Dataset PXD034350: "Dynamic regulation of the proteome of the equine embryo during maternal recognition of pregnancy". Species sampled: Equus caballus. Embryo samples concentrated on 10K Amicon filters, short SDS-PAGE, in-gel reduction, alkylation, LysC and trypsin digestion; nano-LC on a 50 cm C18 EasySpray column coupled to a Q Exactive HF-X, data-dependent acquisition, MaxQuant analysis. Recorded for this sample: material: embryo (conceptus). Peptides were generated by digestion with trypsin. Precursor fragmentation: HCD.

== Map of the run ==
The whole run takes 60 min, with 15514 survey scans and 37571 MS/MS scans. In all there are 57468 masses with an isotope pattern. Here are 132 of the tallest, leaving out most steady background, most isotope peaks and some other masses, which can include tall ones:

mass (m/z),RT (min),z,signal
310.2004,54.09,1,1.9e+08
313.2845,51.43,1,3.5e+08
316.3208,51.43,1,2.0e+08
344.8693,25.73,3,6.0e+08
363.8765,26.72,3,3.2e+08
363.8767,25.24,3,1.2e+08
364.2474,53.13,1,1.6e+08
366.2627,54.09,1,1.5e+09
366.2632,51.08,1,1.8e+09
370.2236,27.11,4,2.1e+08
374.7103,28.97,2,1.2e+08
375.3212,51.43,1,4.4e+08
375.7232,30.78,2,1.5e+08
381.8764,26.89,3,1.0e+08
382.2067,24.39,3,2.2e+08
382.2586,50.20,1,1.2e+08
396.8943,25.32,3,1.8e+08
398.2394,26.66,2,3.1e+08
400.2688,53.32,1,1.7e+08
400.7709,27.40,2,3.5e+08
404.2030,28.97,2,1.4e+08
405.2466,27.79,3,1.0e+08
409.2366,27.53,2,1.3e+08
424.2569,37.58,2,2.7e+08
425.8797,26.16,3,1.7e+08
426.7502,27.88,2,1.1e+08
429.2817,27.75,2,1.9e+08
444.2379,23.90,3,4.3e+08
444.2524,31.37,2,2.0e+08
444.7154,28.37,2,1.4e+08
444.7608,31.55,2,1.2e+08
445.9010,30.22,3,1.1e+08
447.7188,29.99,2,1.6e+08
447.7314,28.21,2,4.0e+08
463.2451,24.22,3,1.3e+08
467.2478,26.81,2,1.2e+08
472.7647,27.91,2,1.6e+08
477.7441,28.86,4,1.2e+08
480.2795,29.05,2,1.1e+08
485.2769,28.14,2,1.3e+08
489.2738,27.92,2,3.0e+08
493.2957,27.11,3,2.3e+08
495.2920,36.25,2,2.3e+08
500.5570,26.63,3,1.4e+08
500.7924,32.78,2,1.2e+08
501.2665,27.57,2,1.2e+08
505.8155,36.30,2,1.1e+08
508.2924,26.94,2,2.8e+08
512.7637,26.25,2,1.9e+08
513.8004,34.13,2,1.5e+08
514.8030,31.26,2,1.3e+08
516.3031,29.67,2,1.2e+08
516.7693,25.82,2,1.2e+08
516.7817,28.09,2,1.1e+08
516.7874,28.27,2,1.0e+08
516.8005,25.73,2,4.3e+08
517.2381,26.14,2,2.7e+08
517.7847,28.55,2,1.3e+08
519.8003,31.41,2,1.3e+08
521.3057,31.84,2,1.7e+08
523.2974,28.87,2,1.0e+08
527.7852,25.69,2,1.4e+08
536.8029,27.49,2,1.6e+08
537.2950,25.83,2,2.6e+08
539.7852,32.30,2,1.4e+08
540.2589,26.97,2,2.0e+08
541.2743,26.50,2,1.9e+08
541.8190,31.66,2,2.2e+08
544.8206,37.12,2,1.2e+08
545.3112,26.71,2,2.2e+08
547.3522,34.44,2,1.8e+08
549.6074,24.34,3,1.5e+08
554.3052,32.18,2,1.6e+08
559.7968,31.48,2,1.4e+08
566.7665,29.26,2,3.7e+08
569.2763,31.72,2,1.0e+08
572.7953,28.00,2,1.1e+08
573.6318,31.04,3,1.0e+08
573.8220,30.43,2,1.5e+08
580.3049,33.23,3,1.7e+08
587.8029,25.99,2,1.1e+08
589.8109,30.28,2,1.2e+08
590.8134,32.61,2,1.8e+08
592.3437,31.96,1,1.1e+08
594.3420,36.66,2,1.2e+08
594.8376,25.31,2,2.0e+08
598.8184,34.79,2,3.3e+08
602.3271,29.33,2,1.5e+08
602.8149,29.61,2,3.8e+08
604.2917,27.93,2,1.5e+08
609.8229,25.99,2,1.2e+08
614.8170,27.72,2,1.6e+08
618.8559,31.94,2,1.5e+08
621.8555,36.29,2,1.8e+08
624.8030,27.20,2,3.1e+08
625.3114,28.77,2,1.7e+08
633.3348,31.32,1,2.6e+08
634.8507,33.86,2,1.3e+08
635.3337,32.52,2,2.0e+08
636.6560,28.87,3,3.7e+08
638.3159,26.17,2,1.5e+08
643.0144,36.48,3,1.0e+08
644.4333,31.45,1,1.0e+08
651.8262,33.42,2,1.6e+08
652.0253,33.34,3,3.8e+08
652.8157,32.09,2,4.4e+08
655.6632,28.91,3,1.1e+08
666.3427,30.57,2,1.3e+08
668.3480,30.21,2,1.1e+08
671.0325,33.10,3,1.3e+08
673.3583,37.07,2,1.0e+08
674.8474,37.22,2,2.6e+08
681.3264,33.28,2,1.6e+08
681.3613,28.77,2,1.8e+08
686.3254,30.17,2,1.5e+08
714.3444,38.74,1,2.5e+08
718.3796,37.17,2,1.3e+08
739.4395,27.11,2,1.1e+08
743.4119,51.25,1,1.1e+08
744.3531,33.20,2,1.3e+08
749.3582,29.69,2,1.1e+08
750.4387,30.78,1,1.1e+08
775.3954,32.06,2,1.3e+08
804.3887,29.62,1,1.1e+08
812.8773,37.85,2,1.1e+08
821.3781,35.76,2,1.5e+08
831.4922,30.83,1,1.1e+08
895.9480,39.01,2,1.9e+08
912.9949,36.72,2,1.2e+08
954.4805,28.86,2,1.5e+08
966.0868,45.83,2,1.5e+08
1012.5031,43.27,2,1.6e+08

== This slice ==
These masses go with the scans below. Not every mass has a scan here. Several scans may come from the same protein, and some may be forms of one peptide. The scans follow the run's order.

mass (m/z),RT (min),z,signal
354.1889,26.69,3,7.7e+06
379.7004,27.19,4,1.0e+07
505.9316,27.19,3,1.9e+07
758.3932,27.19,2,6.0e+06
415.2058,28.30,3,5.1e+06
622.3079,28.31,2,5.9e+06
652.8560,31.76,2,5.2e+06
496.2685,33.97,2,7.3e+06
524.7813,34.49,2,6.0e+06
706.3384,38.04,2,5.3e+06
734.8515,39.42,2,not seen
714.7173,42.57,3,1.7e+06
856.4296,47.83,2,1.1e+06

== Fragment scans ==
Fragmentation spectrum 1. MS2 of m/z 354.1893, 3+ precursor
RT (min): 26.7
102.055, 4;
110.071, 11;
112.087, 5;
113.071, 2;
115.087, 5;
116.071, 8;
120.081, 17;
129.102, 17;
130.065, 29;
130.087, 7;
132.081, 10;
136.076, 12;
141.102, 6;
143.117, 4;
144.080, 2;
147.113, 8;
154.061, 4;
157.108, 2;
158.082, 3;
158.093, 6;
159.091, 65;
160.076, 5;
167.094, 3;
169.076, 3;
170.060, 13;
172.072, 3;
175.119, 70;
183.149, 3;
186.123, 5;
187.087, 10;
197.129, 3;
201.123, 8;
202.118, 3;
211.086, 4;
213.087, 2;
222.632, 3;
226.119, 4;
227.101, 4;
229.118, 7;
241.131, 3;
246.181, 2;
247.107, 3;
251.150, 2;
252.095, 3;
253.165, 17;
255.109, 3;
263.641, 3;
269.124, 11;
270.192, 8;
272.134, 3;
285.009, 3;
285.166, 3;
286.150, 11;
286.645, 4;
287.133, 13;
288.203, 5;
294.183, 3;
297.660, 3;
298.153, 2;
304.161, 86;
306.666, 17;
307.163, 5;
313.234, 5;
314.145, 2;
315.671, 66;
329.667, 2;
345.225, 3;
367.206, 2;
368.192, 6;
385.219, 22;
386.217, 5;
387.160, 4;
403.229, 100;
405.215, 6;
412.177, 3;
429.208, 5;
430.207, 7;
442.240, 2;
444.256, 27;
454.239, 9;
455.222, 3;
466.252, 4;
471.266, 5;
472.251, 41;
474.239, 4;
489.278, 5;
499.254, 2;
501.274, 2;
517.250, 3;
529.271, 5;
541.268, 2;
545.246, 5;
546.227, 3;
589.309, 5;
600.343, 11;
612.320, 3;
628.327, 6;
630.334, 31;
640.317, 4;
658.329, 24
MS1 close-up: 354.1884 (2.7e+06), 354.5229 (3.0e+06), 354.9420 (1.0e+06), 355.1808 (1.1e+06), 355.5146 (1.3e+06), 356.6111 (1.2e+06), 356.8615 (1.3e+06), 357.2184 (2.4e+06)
Candidate peptides:
- LRDSWVER - 99%
Fragment ions:
immonium E	102.055
immonium R-NH3	112.087
y_1-H2O	157.108
y_1-NH3	158.093
immonium W	159.091
y_1	175.119
int(VE-CO)	201.123
y_3^2	202.118
y_5^3	226.119
int(VE)	229.118
b_2-NH3	253.165
b_2	270.192
int(RD)	272.134
y_2-H2O	286.150
y_4-NH3^2	286.645
y_2-NH3	287.133
y_2	304.161
b_5^2	329.667
b_3-H2O	367.206
b_3-NH3	368.192
b_3	385.219
y_3	403.229
a_4	444.256
b_4-H2O	454.239
b_4-NH3	455.222
b_4	472.251
y_7^2	474.239
int(RDSW)	545.246
y_4	589.309
a_5	630.334
b_5-H2O	640.317
b_5	658.329

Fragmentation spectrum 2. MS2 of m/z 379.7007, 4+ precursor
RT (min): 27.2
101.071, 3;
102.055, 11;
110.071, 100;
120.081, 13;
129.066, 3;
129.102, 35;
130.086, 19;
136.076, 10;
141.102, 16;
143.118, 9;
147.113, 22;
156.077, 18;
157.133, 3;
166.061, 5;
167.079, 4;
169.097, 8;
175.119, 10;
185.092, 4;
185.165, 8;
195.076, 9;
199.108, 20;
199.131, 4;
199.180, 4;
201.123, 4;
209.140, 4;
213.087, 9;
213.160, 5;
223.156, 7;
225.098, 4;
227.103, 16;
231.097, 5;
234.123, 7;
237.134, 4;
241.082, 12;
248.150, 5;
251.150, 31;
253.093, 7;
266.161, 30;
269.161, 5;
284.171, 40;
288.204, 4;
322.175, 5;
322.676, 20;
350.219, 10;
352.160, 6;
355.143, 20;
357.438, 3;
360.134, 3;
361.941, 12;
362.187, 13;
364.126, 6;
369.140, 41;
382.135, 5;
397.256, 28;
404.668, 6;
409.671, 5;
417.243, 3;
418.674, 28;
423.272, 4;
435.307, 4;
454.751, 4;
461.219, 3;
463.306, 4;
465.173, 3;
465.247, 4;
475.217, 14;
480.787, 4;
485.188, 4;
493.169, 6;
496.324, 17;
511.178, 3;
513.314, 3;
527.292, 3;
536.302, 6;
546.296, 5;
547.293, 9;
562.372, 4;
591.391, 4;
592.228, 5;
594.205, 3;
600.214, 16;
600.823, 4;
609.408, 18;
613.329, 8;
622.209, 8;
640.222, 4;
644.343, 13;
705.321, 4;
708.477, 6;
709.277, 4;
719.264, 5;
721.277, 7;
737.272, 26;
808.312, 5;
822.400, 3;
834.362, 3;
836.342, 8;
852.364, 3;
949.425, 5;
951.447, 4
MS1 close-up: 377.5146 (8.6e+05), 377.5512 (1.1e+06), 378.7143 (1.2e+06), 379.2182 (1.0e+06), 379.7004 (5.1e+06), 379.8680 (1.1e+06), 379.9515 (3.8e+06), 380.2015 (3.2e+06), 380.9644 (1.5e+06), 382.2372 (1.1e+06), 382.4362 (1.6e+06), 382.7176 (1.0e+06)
Candidate peptides:
- APEEEDHVLVLHK - 99%
Fragment ions:
immonium E	102.055
immonium H	110.071
y_1-H2O	129.102
y_1-NH3	130.086
a_2	141.102
y_1	147.113
b_2	169.097
y_3^2	199.131
y_2-H2O	266.161
y_2	284.171
int(HVL)	350.219
int(DHV)	352.160
y_12^4	361.941
int(EDH-H2O)	364.126
int(EDH)	382.135
y_3	397.256
y_7^2	423.272
int(LVLH)	463.306
int(DHVL)	465.247
y_8^2	480.787
int(PEEE)	485.188
y_4	496.324
int(EEDH)	511.178
y_9-H2O^2	536.302
int(PEEED)	600.214
y_10-H2O^2	600.823
y_5	609.408
y_6	708.477
int(PEEEDH)	737.272
b_7	808.312

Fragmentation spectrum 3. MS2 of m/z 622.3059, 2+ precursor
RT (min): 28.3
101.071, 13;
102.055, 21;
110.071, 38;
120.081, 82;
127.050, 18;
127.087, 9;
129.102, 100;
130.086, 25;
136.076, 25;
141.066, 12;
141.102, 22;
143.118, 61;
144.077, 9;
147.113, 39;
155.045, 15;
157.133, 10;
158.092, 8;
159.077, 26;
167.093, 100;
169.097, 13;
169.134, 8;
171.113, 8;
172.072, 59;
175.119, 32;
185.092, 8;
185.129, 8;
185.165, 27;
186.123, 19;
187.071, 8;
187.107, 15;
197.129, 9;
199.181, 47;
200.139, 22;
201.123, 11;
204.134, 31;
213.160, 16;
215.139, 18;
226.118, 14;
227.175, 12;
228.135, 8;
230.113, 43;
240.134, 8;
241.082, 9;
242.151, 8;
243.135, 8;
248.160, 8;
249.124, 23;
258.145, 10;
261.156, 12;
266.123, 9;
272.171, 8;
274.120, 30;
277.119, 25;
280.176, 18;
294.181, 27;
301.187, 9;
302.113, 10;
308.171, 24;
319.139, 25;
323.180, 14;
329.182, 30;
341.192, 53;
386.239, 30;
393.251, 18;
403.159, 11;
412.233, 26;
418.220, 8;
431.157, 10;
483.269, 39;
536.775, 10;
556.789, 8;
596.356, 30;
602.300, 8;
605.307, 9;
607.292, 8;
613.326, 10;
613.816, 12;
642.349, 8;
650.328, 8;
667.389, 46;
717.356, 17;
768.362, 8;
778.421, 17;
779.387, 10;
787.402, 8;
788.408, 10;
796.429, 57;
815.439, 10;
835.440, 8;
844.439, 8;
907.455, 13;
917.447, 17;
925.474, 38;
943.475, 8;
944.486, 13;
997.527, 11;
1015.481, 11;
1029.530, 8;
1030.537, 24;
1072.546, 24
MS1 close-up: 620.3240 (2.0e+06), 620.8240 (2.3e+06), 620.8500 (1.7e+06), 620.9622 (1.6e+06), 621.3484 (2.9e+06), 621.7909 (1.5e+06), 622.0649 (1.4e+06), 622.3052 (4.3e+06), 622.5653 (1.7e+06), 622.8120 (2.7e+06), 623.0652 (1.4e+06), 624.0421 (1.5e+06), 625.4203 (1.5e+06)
Candidate peptides:
- GNFEEALAAH(+57.02)K - 75%
Fragment ions:
immonium E	102.055
immonium H	110.071
immonium F	120.081
y_1-H2O	129.102
y_1-NH3	130.086
a_2	144.077
y_1	147.113
b_2-NH3	155.045
b_2	172.072
b_3-NH3	302.113
b_3	319.139
y_2-H2O	323.180
y_2	341.192
y_3	412.233
b_4-NH3	431.157
y_4	483.269
y_9^2	536.775
y_5	596.356
y_6	667.389
y_7-H2O	778.421
y_7	796.429
y_8-H2O	907.455
y_8	925.474
y_9	1072.546

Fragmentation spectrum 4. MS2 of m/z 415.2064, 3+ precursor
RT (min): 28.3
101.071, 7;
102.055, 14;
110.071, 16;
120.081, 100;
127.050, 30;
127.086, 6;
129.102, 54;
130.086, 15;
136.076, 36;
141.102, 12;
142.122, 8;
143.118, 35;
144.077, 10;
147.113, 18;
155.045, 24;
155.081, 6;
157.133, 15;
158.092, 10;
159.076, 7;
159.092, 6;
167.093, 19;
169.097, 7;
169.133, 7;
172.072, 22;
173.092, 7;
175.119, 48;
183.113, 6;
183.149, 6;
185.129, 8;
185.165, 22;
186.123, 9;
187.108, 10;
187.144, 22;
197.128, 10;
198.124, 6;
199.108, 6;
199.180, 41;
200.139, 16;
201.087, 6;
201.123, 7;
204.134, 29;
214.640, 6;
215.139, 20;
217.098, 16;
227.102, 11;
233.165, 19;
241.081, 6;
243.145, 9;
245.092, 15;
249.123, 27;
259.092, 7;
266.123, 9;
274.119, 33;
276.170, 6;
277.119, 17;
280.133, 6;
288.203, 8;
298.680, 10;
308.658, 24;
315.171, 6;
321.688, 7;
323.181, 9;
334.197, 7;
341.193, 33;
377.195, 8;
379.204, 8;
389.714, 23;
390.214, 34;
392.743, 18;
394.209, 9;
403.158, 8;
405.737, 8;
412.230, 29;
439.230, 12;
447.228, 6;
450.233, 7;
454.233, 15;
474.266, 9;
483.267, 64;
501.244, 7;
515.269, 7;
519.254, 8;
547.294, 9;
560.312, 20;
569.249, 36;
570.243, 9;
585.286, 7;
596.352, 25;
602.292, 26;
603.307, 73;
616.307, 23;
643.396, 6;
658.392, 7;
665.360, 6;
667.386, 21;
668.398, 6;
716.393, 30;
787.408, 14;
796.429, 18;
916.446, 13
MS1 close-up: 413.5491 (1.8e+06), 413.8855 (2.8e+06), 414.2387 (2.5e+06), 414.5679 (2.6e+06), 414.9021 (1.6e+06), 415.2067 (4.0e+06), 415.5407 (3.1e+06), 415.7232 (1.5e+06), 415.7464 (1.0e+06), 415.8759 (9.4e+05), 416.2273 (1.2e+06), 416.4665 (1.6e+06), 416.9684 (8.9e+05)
Candidate peptides:
- GNFEEALAAH(+57.02)K - 75%
Fragment ions:
immonium E	102.055
immonium H	110.071
immonium F	120.081
y_1-H2O	129.102
y_1-NH3	130.086
a_2	144.077
y_1	147.113
b_2-NH3	155.045
b_2	172.072
y_5^2	298.680
y_2-H2O	323.181
y_6^2	334.197
y_2	341.193
y_7-H2O^2	389.714
y_3	412.230
y_8-H2O^2	454.233
y_4	483.267
y_10-NH3^2	585.286
y_5	596.352
y_6	667.386
y_7	796.429

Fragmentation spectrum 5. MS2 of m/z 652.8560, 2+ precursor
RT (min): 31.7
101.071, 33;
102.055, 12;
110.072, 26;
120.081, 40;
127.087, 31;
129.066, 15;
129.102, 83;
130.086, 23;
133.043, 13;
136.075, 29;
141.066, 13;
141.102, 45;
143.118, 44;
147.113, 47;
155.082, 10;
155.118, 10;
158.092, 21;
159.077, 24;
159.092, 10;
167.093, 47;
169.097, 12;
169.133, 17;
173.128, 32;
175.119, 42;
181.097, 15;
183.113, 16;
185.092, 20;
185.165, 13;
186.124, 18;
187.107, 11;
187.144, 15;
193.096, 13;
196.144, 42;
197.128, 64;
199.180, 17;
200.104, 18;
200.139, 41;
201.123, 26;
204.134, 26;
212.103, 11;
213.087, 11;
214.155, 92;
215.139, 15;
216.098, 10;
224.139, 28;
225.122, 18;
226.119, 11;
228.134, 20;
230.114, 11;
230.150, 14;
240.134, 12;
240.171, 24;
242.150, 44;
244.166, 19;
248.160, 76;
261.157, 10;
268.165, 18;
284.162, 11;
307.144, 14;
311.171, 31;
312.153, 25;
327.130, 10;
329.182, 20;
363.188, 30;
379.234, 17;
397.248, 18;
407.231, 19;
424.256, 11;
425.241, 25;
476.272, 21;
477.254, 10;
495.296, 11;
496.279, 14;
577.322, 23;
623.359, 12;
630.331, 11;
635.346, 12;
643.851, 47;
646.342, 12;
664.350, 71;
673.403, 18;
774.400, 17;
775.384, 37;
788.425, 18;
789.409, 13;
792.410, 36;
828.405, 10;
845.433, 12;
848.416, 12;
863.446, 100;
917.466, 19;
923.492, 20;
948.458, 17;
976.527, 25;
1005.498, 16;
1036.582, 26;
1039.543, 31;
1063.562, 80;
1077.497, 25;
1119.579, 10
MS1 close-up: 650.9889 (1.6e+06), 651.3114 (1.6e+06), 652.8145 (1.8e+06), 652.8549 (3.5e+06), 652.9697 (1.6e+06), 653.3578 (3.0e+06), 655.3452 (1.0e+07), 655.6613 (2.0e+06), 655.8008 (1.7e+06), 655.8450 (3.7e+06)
Candidate peptides:
- QLSLAQSTLDTK - 99%
Fragment ions:
a_1	101.071
y_1-H2O	129.102
y_1-NH3	130.086
y_1	147.113
int(LS-CO)	173.128
int(LS-H2O)	183.113
int(TL-CO)	187.144
int(TL-H2O)	197.128
int(AQ)	200.104
int(LS)	201.123
a_2	214.155
int(TL)	215.139
int(QS)	216.098
b_2-H2O	224.139
b_2-NH3	225.122
y_2-H2O	230.150
b_2	242.150
y_2	248.160
b_3-H2O	311.171
b_3-NH3	312.153
b_3	329.182
y_3	363.188
b_4-H2O	424.256
b_4-NH3	425.241
y_4	476.272
b_5-H2O	495.296
b_5-NH3	496.279
y_5	577.322
p-H2O^2	643.851
y_6-H2O	646.342
y_6	664.350
y_7-H2O	774.400
y_7-NH3	775.384
y_7	792.410
y_8-H2O	845.433
y_8	863.446
y_9	976.527
b_10-H2O	1039.543
y_10	1063.562
Further peaks fit a co-eluting peptide: NLC(+57.02)EDANTVLR (2+), giving y_1 175.119, b_2 228.134, y_6 673.403, y_7 788.425, y_8 917.466, y_9 1077.497

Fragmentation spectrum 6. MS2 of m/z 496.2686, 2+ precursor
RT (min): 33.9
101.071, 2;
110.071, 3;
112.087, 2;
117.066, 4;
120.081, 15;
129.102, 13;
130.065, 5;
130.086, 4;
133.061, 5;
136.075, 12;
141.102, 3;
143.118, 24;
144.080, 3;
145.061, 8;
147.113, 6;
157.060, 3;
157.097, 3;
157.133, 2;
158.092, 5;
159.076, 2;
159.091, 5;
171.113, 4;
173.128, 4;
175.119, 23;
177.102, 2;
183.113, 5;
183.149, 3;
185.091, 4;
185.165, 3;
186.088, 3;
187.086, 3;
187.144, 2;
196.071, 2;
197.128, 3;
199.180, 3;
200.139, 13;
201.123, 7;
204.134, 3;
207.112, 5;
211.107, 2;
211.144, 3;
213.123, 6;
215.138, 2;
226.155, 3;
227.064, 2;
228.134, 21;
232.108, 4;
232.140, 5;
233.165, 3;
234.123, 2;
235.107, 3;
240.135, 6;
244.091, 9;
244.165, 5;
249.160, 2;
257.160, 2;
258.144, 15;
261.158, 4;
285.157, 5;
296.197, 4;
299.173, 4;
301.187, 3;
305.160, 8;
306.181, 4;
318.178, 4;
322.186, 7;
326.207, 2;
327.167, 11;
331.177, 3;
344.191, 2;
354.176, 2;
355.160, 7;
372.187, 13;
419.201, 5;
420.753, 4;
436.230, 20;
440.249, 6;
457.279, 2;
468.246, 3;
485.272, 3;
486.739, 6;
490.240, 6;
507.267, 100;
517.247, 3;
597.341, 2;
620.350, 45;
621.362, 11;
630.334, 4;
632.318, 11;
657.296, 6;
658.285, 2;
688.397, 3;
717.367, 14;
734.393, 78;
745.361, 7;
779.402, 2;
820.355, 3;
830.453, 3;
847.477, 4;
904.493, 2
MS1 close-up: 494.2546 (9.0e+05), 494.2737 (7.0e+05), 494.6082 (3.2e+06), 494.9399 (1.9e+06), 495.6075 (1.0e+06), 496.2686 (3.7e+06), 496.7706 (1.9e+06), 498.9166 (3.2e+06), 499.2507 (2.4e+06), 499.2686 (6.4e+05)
Candidate peptides:
- SGLNIANFR - 99%
Fragment ions:
immonium R-NH3	112.087
a_2	117.066
immonium F	120.081
int(GL-CO)	143.118
b_2	145.061
y_1-NH3	158.092
int(GL)	171.113
y_1	175.119
int(AN)	186.088
int(LN-CO)	200.139
int(LN)	228.134
b_3-H2O	240.135
b_3	258.144
int(GLN)	285.157
int(NIA)	299.173
y_2-NH3	305.160
y_2	322.186
a_4	344.191
b_4-H2O	354.176
b_4-NH3	355.160
b_4	372.187
y_3-NH3	419.201
y_3	436.230
a_5	457.279
b_5-NH3	468.246
b_5	485.272
y_4-NH3	490.240
y_4	507.267
y_5	620.350
y_6-NH3	717.367
y_6	734.393
y_7-NH3	830.453
y_7	847.477
y_8	904.493

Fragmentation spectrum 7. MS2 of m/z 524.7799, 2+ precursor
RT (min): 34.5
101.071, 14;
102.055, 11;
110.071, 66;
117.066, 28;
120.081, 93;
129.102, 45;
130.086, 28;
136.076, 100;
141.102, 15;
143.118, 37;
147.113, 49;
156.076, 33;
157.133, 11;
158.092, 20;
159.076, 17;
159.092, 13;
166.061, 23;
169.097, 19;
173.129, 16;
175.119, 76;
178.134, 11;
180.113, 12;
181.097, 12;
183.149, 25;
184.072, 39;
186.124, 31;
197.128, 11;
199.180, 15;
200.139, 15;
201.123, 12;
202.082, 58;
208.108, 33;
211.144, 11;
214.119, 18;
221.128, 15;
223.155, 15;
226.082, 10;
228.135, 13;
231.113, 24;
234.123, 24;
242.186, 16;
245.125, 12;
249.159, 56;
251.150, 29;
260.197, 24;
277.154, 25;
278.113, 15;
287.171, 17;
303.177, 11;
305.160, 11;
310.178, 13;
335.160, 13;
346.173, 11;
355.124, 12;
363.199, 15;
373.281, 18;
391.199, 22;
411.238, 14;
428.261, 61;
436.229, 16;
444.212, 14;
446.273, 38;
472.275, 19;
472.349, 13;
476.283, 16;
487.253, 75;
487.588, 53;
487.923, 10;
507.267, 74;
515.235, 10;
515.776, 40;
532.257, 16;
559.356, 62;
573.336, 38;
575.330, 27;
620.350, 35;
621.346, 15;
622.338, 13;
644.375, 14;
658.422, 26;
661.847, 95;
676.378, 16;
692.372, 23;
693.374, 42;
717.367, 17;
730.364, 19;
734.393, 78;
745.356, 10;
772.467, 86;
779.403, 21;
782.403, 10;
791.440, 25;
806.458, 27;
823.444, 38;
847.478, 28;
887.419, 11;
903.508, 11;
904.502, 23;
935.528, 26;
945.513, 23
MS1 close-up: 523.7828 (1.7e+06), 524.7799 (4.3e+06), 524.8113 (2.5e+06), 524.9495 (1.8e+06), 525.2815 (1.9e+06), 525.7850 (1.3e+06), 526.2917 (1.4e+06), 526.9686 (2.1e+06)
Compared with scan 6, the neutral mass is about 57.02 Da heavier. The peaks in common include scan 6's y_1, y_3, y_4, y_5, y_6, y_7 and y_8. Shifted by that mass: scan 6's b_2 to 202.082.
Candidate peptides:
- (+57.02)-SGLNIANFR - 90%
Fragment ions:
a_1	117.066
immonium F	120.081
y_1-NH3	158.092
y_1	175.119
b_2-H2O	184.072
b_2	202.082
a_3	287.171
y_2-NH3	305.160
y_3	436.229
y_4	507.267
p-H2O^2	515.776
y_5	620.350
y_6-NH3	717.367
y_6	734.393
y_7	847.478
y_8	904.502

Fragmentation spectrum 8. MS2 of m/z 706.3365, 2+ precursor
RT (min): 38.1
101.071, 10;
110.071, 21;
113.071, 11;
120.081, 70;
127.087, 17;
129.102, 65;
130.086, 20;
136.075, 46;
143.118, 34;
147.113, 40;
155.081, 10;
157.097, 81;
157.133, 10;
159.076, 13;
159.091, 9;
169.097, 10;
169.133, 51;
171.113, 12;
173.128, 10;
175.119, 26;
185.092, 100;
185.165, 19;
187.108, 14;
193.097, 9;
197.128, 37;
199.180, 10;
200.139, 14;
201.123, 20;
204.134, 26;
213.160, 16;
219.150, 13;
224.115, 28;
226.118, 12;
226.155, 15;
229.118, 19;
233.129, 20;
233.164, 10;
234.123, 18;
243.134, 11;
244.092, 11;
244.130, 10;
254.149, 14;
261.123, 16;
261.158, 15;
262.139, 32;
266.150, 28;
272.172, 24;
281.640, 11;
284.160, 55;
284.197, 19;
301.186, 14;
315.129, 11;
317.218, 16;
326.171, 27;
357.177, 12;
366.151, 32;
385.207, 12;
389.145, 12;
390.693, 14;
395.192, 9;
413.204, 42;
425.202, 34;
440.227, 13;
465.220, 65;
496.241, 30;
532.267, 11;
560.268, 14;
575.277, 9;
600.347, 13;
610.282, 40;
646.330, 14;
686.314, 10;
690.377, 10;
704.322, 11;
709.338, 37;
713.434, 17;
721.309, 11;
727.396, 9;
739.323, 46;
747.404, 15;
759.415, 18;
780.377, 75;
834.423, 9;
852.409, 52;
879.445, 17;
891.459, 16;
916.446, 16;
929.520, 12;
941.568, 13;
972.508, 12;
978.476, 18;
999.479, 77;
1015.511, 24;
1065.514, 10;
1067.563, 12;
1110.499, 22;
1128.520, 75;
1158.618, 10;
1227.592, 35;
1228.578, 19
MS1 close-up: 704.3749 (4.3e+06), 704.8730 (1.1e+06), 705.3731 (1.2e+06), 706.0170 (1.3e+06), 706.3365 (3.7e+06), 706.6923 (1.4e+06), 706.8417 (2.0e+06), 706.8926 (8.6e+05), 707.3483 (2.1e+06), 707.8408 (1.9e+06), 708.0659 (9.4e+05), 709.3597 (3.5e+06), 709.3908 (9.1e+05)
Candidate peptides:
- SPVEFLENAYDK - 99%
Fragment ions:
immonium F	120.081
y_1-H2O	129.102
y_1-NH3	130.086
immonium Y	136.075
y_1	147.113
a_2	157.097
int(PV-CO)	169.133
b_2	185.092
int(PV)	197.128
int(VE-CO)	201.123
int(VE)	229.118
int(FL-CO)	233.164
int(LE)	243.134
int(EN)	244.092
y_2-H2O	244.130
int(FL)	261.158
y_2	262.139
b_3-H2O	266.150
b_3	284.160
int(ENA)	315.129
int(PVE)	326.171
int(LEN)	357.177
a_4	385.207
b_4-H2O	395.192
b_4	413.204
y_3	425.202
y_4	496.241
b_5	560.268
y_5	610.282
y_6-H2O	721.309
y_6	739.323
y_7	852.409
b_8	916.446
y_8	999.479
y_9-H2O	1110.499
y_9	1128.520
y_10	1227.592

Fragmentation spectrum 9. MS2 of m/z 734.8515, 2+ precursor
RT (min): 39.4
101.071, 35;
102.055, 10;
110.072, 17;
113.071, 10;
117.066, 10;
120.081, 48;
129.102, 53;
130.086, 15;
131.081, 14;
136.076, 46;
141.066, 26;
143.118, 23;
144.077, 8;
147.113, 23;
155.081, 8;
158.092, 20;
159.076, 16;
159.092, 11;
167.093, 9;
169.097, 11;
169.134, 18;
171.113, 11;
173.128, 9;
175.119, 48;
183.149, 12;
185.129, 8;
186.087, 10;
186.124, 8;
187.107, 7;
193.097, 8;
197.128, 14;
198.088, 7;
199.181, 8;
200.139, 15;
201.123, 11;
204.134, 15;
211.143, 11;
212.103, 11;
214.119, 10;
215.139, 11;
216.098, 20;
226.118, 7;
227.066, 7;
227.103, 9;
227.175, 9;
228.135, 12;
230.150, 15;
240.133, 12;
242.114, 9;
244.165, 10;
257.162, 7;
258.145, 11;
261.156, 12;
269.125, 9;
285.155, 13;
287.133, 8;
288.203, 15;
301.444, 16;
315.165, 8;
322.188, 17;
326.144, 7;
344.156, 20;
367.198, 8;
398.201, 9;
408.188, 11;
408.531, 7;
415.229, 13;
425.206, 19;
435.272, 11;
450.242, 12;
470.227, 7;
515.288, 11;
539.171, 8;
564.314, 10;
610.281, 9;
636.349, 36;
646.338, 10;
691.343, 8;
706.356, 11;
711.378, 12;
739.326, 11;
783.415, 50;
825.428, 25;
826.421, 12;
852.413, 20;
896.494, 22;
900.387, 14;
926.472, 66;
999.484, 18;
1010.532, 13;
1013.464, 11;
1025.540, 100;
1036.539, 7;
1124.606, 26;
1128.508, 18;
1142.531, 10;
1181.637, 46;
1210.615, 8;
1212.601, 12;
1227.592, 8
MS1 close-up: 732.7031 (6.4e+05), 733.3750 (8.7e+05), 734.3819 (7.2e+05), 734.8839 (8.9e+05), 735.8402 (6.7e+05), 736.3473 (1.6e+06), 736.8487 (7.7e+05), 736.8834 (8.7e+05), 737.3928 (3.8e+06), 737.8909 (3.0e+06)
Relative to scan 8, the neutral mass is about 57.03 Da heavier. Recurring here: that scan's y_1, y_3, y_5, y_6, y_7, y_8, y_9 and y_10. Moved by the same mass: that scan's b_4 to 470.227.
Candidate peptides:
- (+57.02)-SPVEFLENAYDK - 65%
Fragment ions:
immonium E	102.055
a_1	117.066
immonium F	120.081
y_1-H2O	129.102
y_1-NH3	130.086
immonium Y	136.076
y_1	147.113
a_2	214.119
b_2	242.114
y_3	425.206
b_4	470.227
y_5	610.281
y_6	739.326
y_7	852.413
y_8	999.484
y_9	1128.508
y_10	1227.592

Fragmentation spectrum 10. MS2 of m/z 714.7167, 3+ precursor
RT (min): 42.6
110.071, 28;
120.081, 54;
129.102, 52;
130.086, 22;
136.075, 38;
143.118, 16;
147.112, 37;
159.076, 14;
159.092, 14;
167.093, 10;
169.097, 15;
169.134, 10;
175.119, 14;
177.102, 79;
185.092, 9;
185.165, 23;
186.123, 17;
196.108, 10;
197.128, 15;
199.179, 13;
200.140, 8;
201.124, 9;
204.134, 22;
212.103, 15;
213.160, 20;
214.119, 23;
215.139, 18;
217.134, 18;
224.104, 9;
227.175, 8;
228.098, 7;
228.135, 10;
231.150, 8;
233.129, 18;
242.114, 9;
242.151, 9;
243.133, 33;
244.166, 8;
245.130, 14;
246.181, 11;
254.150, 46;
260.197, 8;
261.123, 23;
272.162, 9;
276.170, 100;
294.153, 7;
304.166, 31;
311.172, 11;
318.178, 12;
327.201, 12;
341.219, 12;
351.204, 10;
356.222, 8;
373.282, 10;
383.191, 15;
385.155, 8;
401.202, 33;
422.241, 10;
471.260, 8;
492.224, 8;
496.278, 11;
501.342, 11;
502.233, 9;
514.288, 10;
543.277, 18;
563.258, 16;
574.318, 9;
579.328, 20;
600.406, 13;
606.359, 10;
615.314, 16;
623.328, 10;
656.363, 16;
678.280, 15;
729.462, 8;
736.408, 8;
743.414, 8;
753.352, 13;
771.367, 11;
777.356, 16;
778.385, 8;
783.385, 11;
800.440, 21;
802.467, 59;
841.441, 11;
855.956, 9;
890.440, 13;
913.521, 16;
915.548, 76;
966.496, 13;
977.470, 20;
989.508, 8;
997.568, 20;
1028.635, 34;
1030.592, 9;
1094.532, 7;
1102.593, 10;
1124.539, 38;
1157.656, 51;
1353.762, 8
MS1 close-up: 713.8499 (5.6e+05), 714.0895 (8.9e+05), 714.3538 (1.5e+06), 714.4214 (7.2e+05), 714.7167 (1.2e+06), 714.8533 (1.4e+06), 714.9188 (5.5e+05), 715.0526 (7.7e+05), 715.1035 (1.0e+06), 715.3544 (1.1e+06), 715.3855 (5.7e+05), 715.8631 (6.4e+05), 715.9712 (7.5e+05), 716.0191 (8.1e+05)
Candidate peptides:
- (+57.02)-SPPYISSPVPFLGHAIAFGK - 75%
Fragment ions:
immonium H	110.071
immonium F	120.081
y_1-H2O	129.102
y_1-NH3	130.086
immonium Y	136.075
y_1	147.112
y_2-H2O	186.123
y_2	204.134
a_2	214.119
b_2-H2O	224.104
b_2	242.114
a_3	311.172
y_3	351.204
y_4	422.241
int(PPYI)	471.260
b_4	502.233
y_11^2	579.328
y_6	606.359
b_5	615.314
int(PFLGHA)	623.328
y_7	743.414
b_7-H2O	771.367
y_8	800.440
y_9	913.521
b_19-H2O^2	989.508
y_11	1157.656
y_13	1353.762

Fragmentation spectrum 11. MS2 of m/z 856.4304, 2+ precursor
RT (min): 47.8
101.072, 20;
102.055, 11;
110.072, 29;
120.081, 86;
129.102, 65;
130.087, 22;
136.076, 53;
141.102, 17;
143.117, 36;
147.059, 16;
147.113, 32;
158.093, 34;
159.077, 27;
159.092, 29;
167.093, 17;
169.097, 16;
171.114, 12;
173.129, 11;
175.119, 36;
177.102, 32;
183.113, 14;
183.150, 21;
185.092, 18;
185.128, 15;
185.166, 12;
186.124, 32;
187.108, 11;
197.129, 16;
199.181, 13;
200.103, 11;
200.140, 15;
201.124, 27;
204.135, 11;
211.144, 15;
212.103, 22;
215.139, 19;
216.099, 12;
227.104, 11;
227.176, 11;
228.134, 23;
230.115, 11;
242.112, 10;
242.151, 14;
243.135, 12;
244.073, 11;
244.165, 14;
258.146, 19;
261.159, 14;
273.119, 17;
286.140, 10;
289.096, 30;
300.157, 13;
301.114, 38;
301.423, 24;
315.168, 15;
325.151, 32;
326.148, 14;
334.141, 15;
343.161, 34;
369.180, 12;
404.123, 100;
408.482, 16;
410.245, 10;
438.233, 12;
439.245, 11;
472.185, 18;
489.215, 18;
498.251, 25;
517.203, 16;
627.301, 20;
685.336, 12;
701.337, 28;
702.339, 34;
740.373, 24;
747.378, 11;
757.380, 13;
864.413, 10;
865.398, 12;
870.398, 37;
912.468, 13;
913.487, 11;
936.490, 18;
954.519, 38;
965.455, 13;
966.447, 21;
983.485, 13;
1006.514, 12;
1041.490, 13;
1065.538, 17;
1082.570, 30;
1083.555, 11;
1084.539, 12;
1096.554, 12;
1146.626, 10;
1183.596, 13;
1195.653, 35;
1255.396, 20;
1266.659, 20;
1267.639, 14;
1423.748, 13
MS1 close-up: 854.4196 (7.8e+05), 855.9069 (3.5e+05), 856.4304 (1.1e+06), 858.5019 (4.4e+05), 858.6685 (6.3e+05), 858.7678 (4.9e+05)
Candidate peptides:
- (+43.01)-MNDILQTLLESTYK - 90%
Fragment ions:
immonium Q	101.072
immonium E	102.055
y_1-H2O	129.102
y_1-NH3	130.087
immonium Y	136.076
a_1	147.059
y_1	147.113
b_2	289.096
int(NDI)	343.161
b_3	404.123
a_4	489.215
y_4	498.251
b_4	517.203
y_5	627.301
y_6	740.373
y_8-H2O	936.490
y_8	954.519
y_9-NH3	1065.538
y_9	1082.570
y_10	1195.653
y_12	1423.748

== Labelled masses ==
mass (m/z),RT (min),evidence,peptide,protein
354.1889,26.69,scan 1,LRDSWVER,CYP51A1
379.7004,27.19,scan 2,APEEEDHVLVLHK,P4HB
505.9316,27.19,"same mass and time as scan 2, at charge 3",APEEEDHVLVLHK,P4HB
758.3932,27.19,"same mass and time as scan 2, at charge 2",APEEEDHVLVLHK,P4HB
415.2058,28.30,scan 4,GNFEEALAAH(+57.02)K (uncertain),"P4HB, if the peptide is right"
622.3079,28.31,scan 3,GNFEEALAAH(+57.02)K (uncertain),"P4HB, if the peptide is right"
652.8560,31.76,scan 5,QLSLAQSTLDTK,EBP
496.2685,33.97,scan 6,SGLNIANFR,CYP51A1
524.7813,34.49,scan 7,(+57.02)-SGLNIANFR,CYP51A1
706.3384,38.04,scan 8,SPVEFLENAYDK,CYP51A1
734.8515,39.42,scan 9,(+57.02)-SPVEFLENAYDK (uncertain),"CYP51A1, if the peptide is right"
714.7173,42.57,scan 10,(+57.02)-SPPYISSPVPFLGHAIAFGK (uncertain),"CYP51A1, if the peptide is right"
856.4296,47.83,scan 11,(+43.01)-MNDILQTLLESTYK,CYP51A1

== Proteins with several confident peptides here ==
- Scans 1, 6, 7, 8 and 11: 4 peptides of Lanosterol 14-alpha demethylase (CYP51A1, A0A3Q2I212). These scans cover residues 156-167, 237-245, 354-367 and 487-494 of its 579 residues. Scans 9 and 10 may belong here too.